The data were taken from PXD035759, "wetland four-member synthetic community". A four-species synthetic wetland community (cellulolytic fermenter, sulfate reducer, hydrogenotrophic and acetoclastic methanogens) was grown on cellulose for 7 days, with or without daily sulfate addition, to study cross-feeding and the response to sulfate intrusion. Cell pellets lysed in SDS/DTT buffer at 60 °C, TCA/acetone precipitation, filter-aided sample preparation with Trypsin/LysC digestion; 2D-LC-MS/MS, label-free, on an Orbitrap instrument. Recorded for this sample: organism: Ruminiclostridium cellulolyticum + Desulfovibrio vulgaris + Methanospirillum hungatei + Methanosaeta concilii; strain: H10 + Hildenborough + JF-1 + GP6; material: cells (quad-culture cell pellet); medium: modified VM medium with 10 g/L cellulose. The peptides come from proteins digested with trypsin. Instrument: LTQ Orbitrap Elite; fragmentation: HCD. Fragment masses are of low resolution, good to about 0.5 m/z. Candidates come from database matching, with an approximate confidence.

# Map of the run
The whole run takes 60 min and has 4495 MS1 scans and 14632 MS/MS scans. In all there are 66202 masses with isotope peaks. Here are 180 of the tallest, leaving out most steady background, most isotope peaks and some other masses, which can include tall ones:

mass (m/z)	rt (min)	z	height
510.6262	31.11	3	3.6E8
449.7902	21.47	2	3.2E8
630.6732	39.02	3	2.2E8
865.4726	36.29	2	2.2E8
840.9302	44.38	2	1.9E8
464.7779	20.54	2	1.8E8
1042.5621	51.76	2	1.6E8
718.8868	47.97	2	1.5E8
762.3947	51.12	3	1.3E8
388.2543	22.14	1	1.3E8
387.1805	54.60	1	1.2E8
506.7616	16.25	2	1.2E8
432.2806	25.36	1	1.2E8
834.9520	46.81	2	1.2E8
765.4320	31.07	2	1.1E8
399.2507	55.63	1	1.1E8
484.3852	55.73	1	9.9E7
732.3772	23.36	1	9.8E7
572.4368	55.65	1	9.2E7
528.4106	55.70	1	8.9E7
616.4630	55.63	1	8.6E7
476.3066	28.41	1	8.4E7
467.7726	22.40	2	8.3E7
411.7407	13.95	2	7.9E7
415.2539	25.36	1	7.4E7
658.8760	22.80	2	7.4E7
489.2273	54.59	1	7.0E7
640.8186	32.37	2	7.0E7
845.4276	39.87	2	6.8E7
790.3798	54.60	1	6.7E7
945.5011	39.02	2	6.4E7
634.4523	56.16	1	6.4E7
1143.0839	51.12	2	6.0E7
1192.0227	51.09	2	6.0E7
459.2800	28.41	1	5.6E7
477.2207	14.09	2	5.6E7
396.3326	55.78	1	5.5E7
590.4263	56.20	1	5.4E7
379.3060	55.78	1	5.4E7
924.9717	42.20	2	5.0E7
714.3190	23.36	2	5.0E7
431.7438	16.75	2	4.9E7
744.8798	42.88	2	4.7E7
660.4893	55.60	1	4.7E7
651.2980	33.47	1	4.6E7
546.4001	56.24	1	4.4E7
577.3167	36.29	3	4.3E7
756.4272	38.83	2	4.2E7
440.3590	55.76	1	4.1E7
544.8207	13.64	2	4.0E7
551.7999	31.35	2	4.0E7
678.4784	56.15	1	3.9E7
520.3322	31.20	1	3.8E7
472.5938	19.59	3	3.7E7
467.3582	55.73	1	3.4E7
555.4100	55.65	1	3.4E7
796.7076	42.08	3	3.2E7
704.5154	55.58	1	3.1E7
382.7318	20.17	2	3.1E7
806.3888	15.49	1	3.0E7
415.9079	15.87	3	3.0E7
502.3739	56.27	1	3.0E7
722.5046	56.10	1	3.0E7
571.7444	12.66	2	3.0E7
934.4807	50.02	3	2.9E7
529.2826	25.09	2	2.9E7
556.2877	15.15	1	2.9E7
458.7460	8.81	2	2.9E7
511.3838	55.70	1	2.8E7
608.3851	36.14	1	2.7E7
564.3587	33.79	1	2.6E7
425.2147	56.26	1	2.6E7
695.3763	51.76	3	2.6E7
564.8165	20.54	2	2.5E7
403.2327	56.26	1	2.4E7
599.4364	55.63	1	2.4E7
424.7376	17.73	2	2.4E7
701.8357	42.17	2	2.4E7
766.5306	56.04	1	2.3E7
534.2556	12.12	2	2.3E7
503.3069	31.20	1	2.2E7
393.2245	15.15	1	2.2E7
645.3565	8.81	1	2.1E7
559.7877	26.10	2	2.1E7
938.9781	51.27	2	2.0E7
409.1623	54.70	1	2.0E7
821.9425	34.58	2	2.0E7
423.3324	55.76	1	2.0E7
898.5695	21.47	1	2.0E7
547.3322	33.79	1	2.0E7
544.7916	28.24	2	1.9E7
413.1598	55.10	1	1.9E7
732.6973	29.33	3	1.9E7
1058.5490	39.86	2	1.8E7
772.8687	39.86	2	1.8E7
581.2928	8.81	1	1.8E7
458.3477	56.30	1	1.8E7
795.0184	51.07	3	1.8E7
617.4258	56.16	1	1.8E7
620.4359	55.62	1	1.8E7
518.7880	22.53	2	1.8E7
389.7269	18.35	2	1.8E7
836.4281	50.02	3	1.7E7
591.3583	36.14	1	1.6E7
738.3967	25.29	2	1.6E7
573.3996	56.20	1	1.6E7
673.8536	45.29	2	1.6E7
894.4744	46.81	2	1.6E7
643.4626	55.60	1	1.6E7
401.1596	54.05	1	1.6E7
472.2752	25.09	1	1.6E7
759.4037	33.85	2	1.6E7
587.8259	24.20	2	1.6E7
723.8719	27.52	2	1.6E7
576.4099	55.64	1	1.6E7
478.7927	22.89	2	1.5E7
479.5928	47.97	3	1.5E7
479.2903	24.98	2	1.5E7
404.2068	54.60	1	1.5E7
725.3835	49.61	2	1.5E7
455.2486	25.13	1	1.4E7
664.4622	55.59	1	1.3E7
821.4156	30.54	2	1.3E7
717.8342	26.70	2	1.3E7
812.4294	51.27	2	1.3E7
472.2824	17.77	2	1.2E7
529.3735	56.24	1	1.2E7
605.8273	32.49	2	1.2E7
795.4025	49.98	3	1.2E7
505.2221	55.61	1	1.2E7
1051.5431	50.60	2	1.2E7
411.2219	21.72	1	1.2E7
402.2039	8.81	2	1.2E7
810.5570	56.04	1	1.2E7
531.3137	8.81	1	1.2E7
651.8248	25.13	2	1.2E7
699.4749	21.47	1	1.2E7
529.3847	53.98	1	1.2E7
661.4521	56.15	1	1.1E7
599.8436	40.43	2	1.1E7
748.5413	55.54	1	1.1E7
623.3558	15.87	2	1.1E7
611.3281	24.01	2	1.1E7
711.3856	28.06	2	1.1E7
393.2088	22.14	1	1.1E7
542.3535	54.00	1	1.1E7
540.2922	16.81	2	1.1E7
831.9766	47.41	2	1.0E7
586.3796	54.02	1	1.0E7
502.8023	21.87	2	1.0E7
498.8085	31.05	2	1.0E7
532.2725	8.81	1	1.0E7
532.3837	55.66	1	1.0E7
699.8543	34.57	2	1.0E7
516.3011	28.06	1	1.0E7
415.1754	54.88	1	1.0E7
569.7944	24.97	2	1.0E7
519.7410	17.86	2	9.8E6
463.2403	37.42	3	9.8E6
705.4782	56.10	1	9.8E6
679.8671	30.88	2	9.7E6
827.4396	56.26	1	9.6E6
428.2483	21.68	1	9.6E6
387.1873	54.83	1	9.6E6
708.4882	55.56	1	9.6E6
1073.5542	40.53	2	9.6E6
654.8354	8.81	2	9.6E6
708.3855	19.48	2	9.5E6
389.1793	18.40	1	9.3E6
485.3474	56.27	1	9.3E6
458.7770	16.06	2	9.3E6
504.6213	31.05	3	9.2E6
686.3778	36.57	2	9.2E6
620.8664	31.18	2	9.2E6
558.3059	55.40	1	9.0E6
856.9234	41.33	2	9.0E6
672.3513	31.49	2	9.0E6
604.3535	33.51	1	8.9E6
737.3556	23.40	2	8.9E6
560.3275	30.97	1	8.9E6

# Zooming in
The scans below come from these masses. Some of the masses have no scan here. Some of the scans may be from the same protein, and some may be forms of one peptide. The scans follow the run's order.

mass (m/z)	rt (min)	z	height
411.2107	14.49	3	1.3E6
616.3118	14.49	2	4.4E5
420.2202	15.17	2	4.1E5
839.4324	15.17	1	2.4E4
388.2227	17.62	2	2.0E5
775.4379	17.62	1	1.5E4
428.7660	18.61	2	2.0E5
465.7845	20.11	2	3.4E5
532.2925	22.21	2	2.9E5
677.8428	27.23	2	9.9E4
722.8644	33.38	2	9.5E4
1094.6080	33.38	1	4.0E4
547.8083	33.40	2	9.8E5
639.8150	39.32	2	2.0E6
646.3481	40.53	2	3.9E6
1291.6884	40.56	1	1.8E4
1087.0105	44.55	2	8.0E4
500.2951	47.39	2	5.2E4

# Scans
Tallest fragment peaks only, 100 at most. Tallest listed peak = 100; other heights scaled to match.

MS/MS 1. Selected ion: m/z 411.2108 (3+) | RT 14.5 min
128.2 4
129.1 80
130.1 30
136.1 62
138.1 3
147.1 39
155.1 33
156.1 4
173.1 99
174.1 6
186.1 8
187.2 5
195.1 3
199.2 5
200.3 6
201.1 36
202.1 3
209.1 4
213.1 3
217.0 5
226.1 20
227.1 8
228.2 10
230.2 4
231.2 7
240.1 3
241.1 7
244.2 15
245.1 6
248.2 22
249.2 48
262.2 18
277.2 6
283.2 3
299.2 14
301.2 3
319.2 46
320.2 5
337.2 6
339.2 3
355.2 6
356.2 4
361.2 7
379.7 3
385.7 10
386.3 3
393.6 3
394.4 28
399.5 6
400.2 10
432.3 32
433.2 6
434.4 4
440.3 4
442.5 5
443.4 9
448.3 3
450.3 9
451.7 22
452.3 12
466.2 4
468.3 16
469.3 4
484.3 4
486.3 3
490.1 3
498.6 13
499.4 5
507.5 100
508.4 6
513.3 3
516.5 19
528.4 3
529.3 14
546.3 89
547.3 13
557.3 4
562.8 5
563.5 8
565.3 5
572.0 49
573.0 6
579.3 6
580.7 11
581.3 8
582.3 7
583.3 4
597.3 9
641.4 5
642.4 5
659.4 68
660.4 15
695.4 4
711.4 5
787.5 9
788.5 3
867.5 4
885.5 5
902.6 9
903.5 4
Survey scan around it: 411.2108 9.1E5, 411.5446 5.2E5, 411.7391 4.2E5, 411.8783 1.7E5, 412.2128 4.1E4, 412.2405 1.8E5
Potential peptides:
- AEEDKLNLGDK	99%
Marked peaks:
  129.1 y1-H2O
  147.1 y1
  173.1 a2
  201.1 b2
  244.2 y2-H2O
  262.2 y2
  301.2 y3-H2O
  319.2 y3
  394.4 y7++
  432.3 y4
  433.2 y4 13C
  451.7 y8++
  516.5 y9++
  529.3 y5-NH3
  546.3 y5
  547.3 y5 13C
  580.7 y10++
  659.4 y6
  660.4 y6 13C
  787.5 y7
  788.5 y7 13C
  902.6 y8
  903.5 y8 13C

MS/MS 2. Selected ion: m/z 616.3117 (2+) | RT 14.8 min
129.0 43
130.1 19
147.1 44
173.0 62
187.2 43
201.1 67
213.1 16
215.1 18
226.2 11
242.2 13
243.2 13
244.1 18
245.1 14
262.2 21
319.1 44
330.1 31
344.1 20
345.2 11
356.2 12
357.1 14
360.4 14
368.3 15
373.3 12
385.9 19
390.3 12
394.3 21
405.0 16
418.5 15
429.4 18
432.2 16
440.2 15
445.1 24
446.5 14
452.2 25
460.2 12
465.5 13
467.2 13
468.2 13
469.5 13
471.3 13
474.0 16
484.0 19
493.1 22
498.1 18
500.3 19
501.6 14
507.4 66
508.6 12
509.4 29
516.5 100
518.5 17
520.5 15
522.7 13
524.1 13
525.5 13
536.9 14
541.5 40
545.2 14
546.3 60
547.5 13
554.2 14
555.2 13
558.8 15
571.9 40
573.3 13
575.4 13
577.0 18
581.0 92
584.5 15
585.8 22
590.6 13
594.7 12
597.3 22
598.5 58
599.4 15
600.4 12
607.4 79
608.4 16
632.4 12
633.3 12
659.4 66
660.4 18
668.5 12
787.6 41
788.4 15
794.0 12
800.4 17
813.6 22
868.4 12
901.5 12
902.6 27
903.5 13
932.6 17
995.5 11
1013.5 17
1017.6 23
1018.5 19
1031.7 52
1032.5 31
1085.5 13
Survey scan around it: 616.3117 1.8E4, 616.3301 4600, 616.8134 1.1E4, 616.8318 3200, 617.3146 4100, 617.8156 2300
The same neutral mass as scan 1, at another charge and at about the same time. Recurring here: scan 1's y3, y4, y5, y6, y7, y8, y9++ and y10++.
Potential peptides:
- AEEDKLNLGDK	99%
Marked peaks:
  129.0 y1-H2O
  147.1 y1
  173.0 a2
  201.1 b2
  262.2 y2
  319.1 y3
  330.1 b3
  432.2 y4
  445.1 b4
  516.5 y9++
  546.3 y5
  547.5 y5 13C
  573.3 b5
  581.0 y10++
  607.4 precursor-H2O++
  659.4 y6
  660.4 y6 13C
  787.6 y7
  788.4 y7 13C
  800.4 b7
  902.6 y8
  903.5 y8 13C
  1031.7 y9
  1032.5 y9 13C
  1085.5 b10

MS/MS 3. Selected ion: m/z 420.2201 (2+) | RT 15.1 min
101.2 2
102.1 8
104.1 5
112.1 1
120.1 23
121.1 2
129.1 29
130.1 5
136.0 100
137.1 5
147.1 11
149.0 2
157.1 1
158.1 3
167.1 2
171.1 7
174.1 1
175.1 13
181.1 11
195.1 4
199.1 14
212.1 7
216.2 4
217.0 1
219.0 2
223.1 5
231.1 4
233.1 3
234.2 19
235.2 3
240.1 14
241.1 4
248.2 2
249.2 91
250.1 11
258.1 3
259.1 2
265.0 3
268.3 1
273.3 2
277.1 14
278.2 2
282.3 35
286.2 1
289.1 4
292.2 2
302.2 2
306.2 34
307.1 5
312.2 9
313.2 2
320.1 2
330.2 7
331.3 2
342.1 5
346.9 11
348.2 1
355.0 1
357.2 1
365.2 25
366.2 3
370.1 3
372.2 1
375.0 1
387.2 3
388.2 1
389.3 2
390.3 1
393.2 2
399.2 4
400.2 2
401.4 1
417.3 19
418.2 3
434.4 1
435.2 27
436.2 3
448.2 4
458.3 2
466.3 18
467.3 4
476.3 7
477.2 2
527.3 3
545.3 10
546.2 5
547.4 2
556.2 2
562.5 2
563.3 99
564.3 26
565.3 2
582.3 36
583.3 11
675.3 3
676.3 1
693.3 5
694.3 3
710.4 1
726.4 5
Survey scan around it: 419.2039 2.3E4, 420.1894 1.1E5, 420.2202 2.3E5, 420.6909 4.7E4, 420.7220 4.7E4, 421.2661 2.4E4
Potential peptides:
- LYPTMSK	99%
Marked peaks:
  104.1 M immonium
  129.1 y1-H2O
  136.0 Y immonium
  147.1 y1
  216.2 y2-H2O
  234.2 y2
  249.2 a2
  277.1 b2
  282.3 y5++
  365.2 y3
  366.2 y3 13C
  448.2 y4-H2O
  466.3 y4
  467.3 y4 13C
  545.3 y5-H2O
  563.3 y5
  564.3 y5 13C
  675.3 b6-H2O
  676.3 b6-H2O 13C
  693.3 b6
  694.3 b6 13C
  726.4 y6

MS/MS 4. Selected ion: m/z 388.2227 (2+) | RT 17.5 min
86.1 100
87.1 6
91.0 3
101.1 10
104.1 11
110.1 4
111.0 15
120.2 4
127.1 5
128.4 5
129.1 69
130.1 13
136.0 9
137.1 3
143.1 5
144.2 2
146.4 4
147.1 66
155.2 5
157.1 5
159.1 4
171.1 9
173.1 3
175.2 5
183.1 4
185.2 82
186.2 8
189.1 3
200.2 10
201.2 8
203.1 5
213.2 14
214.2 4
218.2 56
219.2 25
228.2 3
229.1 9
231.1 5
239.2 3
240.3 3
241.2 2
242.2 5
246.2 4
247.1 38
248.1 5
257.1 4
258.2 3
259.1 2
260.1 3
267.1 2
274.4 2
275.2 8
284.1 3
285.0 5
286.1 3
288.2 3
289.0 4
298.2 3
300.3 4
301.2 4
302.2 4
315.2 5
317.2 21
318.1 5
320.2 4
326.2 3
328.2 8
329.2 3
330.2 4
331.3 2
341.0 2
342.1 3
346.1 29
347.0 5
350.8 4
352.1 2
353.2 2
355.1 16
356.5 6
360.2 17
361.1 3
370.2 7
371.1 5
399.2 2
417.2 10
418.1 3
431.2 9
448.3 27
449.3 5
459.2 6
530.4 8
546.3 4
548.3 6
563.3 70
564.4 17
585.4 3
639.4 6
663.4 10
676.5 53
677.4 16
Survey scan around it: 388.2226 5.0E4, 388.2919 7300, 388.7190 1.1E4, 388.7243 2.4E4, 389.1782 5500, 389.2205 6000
Potential peptides:
- VLDMVAK	99%
Marked peaks:
  86.1 L/I immonium
  104.1 M immonium
  129.1 y1-H2O
  147.1 y1
  185.2 a2
  200.2 y2-H2O
  213.2 b2
  218.2 y2
  317.2 y3
  328.2 b3
  431.2 y4-NH3 or a4
  448.3 y4
  449.3 y4 13C
  459.2 b4
  546.3 y5-NH3
  563.3 y5
  564.4 y5 13C
  676.5 y6
  677.4 y6 13C

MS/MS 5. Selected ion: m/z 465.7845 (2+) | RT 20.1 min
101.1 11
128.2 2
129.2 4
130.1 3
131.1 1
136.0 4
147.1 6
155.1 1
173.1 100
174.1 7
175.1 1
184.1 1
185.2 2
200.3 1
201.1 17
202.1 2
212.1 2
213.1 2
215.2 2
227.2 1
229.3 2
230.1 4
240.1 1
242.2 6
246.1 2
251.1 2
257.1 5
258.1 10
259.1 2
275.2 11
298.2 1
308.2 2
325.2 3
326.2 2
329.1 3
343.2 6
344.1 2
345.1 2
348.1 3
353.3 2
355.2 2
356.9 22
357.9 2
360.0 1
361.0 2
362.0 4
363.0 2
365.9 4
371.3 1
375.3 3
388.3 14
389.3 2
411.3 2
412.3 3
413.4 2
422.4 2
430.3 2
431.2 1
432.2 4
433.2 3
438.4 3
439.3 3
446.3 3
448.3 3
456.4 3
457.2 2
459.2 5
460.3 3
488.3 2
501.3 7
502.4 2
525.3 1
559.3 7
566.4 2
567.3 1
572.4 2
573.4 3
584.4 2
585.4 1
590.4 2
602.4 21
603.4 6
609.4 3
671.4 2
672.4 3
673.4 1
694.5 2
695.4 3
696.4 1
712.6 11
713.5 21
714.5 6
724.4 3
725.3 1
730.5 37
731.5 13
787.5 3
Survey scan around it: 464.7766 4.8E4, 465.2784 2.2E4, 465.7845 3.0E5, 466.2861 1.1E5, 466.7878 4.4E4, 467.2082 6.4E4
Potential peptides:
- SIQTIIQK	98%
Marked peaks:
  147.1 y1
  173.1 a2
  201.1 b2
  257.1 y2-H2O
  258.1 y2-NH3
  275.2 y2
  329.1 b3
  356.9 y6-H2O++
  388.3 y3
  389.3 y3 13C
  412.3 b4-H2O
  430.3 b4
  501.3 y4
  502.4 y4 13C
  584.4 y5-H2O
  602.4 y5
  603.4 y5 13C
  713.5 y6-NH3
  714.5 y6-NH3 13C
  730.5 y6
  731.5 y6 13C

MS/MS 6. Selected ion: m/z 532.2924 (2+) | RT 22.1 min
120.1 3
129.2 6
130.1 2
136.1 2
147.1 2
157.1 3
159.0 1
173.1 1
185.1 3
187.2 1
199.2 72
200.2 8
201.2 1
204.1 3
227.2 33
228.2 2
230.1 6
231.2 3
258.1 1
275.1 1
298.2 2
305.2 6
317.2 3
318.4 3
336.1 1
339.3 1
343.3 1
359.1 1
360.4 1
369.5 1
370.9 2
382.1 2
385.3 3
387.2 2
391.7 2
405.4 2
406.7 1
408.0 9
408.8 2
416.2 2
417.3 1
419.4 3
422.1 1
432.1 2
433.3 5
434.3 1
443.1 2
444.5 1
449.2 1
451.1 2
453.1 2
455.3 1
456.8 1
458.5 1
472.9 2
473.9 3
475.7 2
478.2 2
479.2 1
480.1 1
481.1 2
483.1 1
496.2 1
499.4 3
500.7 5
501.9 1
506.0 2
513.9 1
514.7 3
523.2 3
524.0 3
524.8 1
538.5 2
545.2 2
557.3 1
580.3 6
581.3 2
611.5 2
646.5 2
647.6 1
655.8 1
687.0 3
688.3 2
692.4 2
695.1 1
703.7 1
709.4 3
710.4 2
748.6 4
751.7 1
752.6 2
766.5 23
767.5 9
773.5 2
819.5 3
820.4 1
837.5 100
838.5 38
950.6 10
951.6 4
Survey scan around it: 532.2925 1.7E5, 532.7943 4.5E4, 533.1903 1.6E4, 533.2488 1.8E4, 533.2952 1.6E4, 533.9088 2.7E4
Potential peptides:
- LLAGEFQGTK	99%
Marked peaks:
  120.1 F immonium
  129.2 y1-H2O
  147.1 y1
  199.2 a2
  227.2 b2
  230.1 y2-H2O
  305.2 y3
  419.4 y8++
  433.3 y4
  434.3 y4 13C
  580.3 y5
  581.3 y5 13C
  709.4 y6
  766.5 y7
  767.5 y7 13C
  819.5 y8-H2O
  837.5 y8
  838.5 y8 13C
  950.6 y9
  951.6 y9 13C

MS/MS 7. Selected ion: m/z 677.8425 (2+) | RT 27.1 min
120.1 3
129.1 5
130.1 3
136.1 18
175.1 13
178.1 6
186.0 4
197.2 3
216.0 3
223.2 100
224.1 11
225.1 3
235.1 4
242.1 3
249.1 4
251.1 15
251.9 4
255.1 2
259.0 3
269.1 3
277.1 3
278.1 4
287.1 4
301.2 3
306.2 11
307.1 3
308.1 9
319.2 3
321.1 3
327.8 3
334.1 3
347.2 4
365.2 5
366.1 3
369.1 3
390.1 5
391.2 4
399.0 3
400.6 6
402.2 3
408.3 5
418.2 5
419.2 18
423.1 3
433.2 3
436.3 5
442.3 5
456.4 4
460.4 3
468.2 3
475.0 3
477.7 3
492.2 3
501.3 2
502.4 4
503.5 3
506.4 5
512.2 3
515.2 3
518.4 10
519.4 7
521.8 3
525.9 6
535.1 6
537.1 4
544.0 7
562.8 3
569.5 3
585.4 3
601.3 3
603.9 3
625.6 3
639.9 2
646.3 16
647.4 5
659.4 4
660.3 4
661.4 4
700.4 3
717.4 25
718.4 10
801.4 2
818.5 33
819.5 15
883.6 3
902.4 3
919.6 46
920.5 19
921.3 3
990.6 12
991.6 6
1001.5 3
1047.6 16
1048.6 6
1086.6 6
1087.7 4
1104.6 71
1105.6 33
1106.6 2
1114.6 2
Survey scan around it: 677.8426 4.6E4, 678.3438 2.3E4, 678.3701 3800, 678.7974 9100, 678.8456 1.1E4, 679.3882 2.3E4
Potential peptides: no reliable match

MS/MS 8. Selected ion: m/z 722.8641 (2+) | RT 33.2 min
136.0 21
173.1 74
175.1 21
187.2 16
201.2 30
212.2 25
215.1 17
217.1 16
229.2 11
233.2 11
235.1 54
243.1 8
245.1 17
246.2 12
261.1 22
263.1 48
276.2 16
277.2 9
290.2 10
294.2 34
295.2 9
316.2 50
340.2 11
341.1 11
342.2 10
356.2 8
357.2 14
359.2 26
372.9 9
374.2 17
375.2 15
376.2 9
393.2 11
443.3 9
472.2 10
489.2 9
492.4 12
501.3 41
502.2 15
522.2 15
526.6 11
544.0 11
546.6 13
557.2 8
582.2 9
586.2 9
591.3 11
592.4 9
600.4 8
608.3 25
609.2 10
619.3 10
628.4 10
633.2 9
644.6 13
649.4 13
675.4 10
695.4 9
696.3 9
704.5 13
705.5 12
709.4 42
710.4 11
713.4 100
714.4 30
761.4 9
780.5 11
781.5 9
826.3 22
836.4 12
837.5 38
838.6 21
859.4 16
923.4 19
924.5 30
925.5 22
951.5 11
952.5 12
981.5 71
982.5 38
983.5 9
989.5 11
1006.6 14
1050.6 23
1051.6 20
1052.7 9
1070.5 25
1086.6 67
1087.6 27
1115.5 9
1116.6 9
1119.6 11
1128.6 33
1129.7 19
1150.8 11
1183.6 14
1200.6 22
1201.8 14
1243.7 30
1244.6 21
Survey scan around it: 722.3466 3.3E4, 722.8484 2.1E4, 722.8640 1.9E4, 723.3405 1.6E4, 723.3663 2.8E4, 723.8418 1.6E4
Potential peptides:
- FPNPYIPDTPQR	99%
Marked peaks:
  136.0 Y immonium
  175.1 y1
  217.1 a2
  245.1 b2
  359.2 b3
  501.3 y4
  502.2 y4 13C
  544.0 y9++
  591.3 a5
  619.3 b5
  713.4 y6
  826.3 y7
  989.5 y8
  1086.6 y9
  1087.6 y9 13C
  1200.6 y10
  1201.8 y10 13C

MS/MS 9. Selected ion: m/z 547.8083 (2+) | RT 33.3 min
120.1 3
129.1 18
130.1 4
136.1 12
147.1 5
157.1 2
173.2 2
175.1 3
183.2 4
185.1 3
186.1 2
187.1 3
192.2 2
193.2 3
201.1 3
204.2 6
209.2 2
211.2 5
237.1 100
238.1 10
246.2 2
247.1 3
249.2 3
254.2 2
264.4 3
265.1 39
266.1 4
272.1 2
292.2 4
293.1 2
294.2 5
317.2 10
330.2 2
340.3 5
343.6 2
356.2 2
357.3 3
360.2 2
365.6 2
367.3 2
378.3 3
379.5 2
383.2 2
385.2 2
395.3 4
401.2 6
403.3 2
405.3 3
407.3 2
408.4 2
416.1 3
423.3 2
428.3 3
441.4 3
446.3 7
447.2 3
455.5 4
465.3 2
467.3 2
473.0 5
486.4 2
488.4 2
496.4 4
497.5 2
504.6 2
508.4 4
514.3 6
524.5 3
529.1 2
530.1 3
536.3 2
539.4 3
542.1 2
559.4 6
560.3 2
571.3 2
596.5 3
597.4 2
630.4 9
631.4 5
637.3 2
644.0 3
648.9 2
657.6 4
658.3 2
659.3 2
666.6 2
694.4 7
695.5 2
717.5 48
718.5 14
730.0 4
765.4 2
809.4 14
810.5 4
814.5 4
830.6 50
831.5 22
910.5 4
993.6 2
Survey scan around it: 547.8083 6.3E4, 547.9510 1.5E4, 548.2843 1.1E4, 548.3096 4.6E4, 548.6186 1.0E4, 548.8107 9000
Potential peptides:
- TYISAIELGK	99%
Marked peaks:
  129.1 y1-H2O
  136.1 Y immonium
  147.1 y1
  187.1 y2-NH3
  204.2 y2
  237.1 a2
  247.1 b2-H2O
  265.1 b2
  317.2 y3
  360.2 b3-H2O
  378.3 b3
  446.3 y4
  465.3 b4
  536.3 b5
  559.4 y5
  560.3 y5 13C
  630.4 y6
  717.5 y7
  718.5 y7 13C
  830.6 y8
  831.5 y8 13C
  993.6 y9

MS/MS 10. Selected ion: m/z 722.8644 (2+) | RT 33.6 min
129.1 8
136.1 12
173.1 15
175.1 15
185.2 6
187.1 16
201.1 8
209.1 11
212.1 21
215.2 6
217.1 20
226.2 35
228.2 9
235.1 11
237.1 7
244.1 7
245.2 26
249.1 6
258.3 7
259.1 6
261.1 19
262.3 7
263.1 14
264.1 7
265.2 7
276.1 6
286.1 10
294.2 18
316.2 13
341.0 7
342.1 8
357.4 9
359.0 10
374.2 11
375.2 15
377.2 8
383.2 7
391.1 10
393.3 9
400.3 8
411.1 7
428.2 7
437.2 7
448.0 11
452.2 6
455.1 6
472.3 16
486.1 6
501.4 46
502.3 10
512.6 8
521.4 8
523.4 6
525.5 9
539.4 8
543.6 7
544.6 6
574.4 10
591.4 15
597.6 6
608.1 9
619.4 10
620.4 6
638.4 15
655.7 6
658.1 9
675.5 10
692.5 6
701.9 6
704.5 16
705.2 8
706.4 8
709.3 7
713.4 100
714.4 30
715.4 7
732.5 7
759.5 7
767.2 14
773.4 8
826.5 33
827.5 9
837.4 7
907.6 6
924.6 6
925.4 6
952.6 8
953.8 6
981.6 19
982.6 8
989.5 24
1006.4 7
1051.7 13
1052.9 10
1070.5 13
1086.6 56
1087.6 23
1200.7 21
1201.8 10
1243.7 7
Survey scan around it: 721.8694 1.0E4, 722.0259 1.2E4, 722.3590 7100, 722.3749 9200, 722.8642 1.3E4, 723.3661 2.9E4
Same precursor as scan 8 and at about the same time. The peaks in common include scan 8's b5, y1, y4, y6, y7, y8, y9 and y10.
Potential peptides:
- FPNPYIPDTPQR	99%
Marked peaks:
  136.1 Y immonium
  175.1 y1
  217.1 a2
  245.2 b2
  342.1 b3-NH3
  357.4 y6++
  383.2 y3-NH3
  400.3 y3
  428.2 a4
  501.4 y4
  502.3 y4 13C
  591.4 a5
  619.4 b5
  713.4 y6
  732.5 b6
  826.5 y7
  827.5 y7 13C
  989.5 y8
  1086.6 y9
  1087.6 y9 13C
  1200.7 y10
  1201.8 y10 13C

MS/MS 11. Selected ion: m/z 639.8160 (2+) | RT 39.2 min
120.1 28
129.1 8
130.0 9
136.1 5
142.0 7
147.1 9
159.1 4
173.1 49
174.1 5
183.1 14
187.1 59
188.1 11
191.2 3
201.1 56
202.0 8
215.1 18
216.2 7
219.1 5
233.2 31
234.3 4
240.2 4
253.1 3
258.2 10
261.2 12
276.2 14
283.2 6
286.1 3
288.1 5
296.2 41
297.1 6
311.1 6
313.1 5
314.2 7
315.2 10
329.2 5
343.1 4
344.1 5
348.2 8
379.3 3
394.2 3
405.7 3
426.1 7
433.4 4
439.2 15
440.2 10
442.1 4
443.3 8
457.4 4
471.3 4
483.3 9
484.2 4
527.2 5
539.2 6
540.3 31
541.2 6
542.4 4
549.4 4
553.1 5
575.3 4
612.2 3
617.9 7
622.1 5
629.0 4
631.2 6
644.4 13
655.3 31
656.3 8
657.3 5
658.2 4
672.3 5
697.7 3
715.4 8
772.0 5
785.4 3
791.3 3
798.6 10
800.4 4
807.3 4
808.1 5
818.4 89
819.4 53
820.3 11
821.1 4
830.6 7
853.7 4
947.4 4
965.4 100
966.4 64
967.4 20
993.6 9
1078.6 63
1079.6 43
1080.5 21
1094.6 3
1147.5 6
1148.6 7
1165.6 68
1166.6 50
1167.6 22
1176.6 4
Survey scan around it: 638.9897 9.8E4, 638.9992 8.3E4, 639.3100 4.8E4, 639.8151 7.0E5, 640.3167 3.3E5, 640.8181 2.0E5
Potential peptides:
- ISLFYDTYEK	99%
Marked peaks:
  120.1 F immonium
  129.1 y1-H2O
  130.0 y1-NH3
  136.1 Y immonium
  147.1 y1
  173.1 a2
  183.1 b2-H2O
  201.1 b2
  258.2 y2-H2O
  276.2 y2
  286.1 a3
  296.2 b3-H2O
  314.2 b3
  433.4 a4
  439.2 y3
  443.3 b4-H2O
  483.3 y7++
  540.3 y4
  541.2 y4 13C
  655.3 y5
  656.3 y5 13C
  800.4 y6-H2O
  818.4 y6
  819.4 y6 13C
  947.4 y7-H2O
  965.4 y7
  966.4 y7 13C
  1078.6 y8
  1079.6 y8 13C
  1147.5 y9-H2O
  1148.6 y9-NH3
  1165.6 y9
  1166.6 y9 13C

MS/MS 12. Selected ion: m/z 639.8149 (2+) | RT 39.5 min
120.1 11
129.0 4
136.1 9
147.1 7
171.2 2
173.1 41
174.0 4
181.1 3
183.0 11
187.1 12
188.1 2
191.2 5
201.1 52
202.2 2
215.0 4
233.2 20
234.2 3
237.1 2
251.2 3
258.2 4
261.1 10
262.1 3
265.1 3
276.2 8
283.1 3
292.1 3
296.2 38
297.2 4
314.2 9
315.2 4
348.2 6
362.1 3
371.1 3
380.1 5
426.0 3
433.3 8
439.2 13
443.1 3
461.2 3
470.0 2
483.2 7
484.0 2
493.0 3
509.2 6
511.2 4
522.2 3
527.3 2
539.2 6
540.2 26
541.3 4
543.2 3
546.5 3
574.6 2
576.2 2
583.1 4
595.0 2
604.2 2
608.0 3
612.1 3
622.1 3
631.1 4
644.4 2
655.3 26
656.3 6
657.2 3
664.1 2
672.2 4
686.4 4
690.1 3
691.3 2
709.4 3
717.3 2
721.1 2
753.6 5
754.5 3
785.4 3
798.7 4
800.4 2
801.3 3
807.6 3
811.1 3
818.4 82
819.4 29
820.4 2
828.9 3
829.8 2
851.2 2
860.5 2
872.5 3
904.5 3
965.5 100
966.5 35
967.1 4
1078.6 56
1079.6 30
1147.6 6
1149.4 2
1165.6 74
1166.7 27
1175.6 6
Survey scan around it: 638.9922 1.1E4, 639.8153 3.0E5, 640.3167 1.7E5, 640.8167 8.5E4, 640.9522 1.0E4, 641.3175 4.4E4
The same precursor as scan 11 and at about the same time. Recurring here: that scan's y2, y3, y4, y5, y6, y7, y8 and y9.
Potential peptides:
- ISLFYDTYEK	99%
Marked peaks:
  120.1 F immonium
  136.1 Y immonium
  147.1 y1
  173.1 a2
  183.0 b2-H2O
  201.1 b2
  258.2 y2-H2O
  276.2 y2
  296.2 b3-H2O
  314.2 b3
  433.3 a4
  439.2 y3
  540.2 y4
  541.3 y4 13C
  655.3 y5
  656.3 y5 13C
  800.4 y6-H2O
  818.4 y6
  819.4 y6 13C
  965.5 y7
  966.5 y7 13C
  1078.6 y8
  1079.6 y8 13C
  1147.6 y9-H2O
  1165.6 y9
  1166.7 y9 13C

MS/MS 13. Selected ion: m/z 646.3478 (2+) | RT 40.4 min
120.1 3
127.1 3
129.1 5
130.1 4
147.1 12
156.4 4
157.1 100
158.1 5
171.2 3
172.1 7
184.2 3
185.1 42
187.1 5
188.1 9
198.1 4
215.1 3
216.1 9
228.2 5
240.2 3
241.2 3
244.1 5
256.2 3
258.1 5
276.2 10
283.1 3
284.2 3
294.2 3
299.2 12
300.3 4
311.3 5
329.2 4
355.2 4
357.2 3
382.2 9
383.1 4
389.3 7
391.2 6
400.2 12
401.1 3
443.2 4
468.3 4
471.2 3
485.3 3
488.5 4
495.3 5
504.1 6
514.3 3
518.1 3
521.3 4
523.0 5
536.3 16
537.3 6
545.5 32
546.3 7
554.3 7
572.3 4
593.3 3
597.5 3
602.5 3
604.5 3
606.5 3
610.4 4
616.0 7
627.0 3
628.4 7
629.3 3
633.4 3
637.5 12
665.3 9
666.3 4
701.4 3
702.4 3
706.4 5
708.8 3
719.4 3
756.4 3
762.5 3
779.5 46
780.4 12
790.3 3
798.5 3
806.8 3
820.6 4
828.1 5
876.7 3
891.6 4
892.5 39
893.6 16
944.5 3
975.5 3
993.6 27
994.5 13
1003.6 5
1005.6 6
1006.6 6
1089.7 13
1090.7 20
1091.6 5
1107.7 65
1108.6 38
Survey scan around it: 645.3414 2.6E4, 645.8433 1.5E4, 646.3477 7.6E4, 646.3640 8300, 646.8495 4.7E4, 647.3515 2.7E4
Potential peptides:
- AINTLNEFLEK	99%
Marked peaks:
  120.1 F immonium
  129.1 y1-H2O
  147.1 y1
  157.1 a2
  185.1 b2
  276.2 y2
  299.2 b3
  382.2 b4-H2O
  389.3 y3
  400.2 b4
  401.1 b4 13C
  495.3 b5-H2O
  536.3 y4
  537.3 y4 13C
  545.5 y9-H2O++
  610.4 b6-NH3
  637.5 precursor-H2O++
  665.3 y5
  666.3 y5 13C
  756.4 b7
  779.5 y6
  780.4 y6 13C
  892.5 y7
  893.6 y7 13C
  975.5 y8-H2O
  993.6 y8
  994.5 y8 13C
  1090.7 y9-NH3
  1091.6 y9-NH3 13C
  1107.7 y9
  1108.6 y9 13C

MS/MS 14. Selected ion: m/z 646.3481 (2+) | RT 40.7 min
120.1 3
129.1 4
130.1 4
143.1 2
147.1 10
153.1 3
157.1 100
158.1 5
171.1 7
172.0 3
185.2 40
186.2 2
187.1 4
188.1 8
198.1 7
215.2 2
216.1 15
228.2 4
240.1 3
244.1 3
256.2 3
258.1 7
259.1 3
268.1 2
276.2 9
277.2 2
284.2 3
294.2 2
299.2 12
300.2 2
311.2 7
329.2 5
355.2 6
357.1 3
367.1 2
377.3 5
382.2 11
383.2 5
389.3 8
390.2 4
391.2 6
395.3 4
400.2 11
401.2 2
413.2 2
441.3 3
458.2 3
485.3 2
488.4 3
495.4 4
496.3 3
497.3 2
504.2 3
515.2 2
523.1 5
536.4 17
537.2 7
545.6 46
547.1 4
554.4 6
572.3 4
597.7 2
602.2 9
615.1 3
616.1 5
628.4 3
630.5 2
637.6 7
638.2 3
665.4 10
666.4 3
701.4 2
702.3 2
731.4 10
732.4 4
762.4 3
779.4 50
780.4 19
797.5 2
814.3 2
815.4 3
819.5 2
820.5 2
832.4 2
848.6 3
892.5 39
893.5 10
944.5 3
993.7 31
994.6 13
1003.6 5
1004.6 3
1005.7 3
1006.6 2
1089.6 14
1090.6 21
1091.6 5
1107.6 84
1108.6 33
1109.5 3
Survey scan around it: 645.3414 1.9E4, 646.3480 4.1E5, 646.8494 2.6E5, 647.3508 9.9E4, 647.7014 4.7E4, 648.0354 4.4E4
Same precursor as scan 13 and at about the same time. Shared peaks include scan 13's y2, y3, y4, y5, y6, y7, y8 and y9.
Potential peptides:
- AINTLNEFLEK	99%
Marked peaks:
  120.1 F immonium
  129.1 y1-H2O
  147.1 y1
  157.1 a2
  185.2 b2
  258.1 y2-H2O
  276.2 y2
  299.2 b3
  382.2 b4-H2O
  389.3 y3
  400.2 b4
  401.2 b4 13C
  495.4 b5-H2O
  536.4 y4
  537.2 y4 13C
  665.4 y5
  666.4 y5 13C
  762.4 y6-NH3
  779.4 y6
  780.4 y6 13C
  892.5 y7
  893.5 y7 13C
  993.7 y8
  994.6 y8 13C
  1089.6 y9-H2O
  1090.6 y9-NH3
  1091.6 y9-NH3 13C
  1107.6 y9
  1108.6 y9 13C

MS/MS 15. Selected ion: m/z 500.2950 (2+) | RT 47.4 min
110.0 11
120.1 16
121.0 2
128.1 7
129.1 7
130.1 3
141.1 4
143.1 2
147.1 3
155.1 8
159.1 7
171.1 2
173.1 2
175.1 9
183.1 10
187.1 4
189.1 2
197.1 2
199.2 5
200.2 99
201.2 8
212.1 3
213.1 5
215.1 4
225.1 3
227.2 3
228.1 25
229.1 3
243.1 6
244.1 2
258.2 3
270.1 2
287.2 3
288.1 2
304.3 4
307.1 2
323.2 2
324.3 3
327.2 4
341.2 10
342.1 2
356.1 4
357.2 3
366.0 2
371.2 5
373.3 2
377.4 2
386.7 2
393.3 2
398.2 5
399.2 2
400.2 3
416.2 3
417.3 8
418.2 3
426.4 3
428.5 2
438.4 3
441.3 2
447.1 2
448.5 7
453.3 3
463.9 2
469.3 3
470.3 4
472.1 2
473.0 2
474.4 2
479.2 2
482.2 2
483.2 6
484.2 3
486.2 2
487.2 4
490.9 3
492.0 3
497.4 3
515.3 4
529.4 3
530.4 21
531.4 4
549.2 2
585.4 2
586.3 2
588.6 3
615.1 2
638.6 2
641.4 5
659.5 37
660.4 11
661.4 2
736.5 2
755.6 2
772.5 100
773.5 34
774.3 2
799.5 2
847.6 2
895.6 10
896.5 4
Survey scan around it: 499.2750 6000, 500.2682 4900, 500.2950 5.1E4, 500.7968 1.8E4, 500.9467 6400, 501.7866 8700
Potential peptides:
- QVLELIER	99%
Marked peaks:
  175.1 y1
  200.2 a2
  228.1 b2
  304.3 y2
  323.2 b3-H2O
  324.3 b3-NH3
  341.2 b3
  400.2 y3-NH3
  417.3 y3
  418.2 y3 13C
  453.3 b4-NH3
  470.3 b4
  530.4 y4
  531.4 y4 13C
  641.4 y5-H2O
  659.5 y5
  660.4 y5 13C
  772.5 y6
  773.5 y6 13C

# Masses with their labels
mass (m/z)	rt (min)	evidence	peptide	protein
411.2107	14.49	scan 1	AEEDKLNLGDK	Putative hemin transport system permease protein HrtB (B8I8J6)
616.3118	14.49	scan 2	AEEDKLNLGDK	Putative hemin transport system permease protein HrtB (B8I8J6)
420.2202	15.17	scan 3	LYPTMSK	Putative hemin transport system permease protein HrtB (B8I8J6)
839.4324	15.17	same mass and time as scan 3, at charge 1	LYPTMSK	Putative hemin transport system permease protein HrtB (B8I8J6)
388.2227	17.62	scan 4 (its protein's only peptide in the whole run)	VLDMVAK	Flagellar protein FlaG protein (B8I4D8) (rests on one peptide)
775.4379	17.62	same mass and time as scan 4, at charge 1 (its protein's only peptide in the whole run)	VLDMVAK	Flagellar protein FlaG protein (B8I4D8) (rests on one peptide)
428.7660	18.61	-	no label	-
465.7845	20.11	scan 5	SIQTIIQK	Mannitol dehydrogenase domain protein (B8I4H3)
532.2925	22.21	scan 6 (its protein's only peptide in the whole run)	LLAGEFQGTK	Pirin domain protein (B8I7I9) (rests on one peptide)
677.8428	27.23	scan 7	no label	-
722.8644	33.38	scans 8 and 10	FPNPYIPDTPQR	Mannitol dehydrogenase domain protein (B8I4H3)
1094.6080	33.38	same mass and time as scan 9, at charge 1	TYISAIELGK	Mannitol dehydrogenase domain protein (B8I4H3)
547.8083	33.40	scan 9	TYISAIELGK	Mannitol dehydrogenase domain protein (B8I4H3)
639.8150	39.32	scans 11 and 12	ISLFYDTYEK	LysM domain-containing protein (B8I233)
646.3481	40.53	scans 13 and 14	AINTLNEFLEK	Putative hemin transport system permease protein HrtB (B8I8J6)
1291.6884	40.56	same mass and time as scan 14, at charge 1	AINTLNEFLEK	Putative hemin transport system permease protein HrtB (B8I8J6)
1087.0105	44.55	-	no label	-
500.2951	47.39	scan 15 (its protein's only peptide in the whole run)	QVLELIER	Uncharacterized protein (B8I3M2) (rests on one peptide)

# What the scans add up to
- Scans 1, 2, 3, 13 and 14: 3 peptides of Putative hemin transport system permease protein HrtB (Ccel_0857, B8I8J6). These scans cover residues 97-107, 178-188 and 283-289 of its 459 residues.
- Scans 5, 8, 9 and 10: 3 peptides of Mannitol dehydrogenase domain protein (Ccel_0139, B8I4H3). These scans cover residues 212-219, 395-406 and 474-483 of its 537 residues.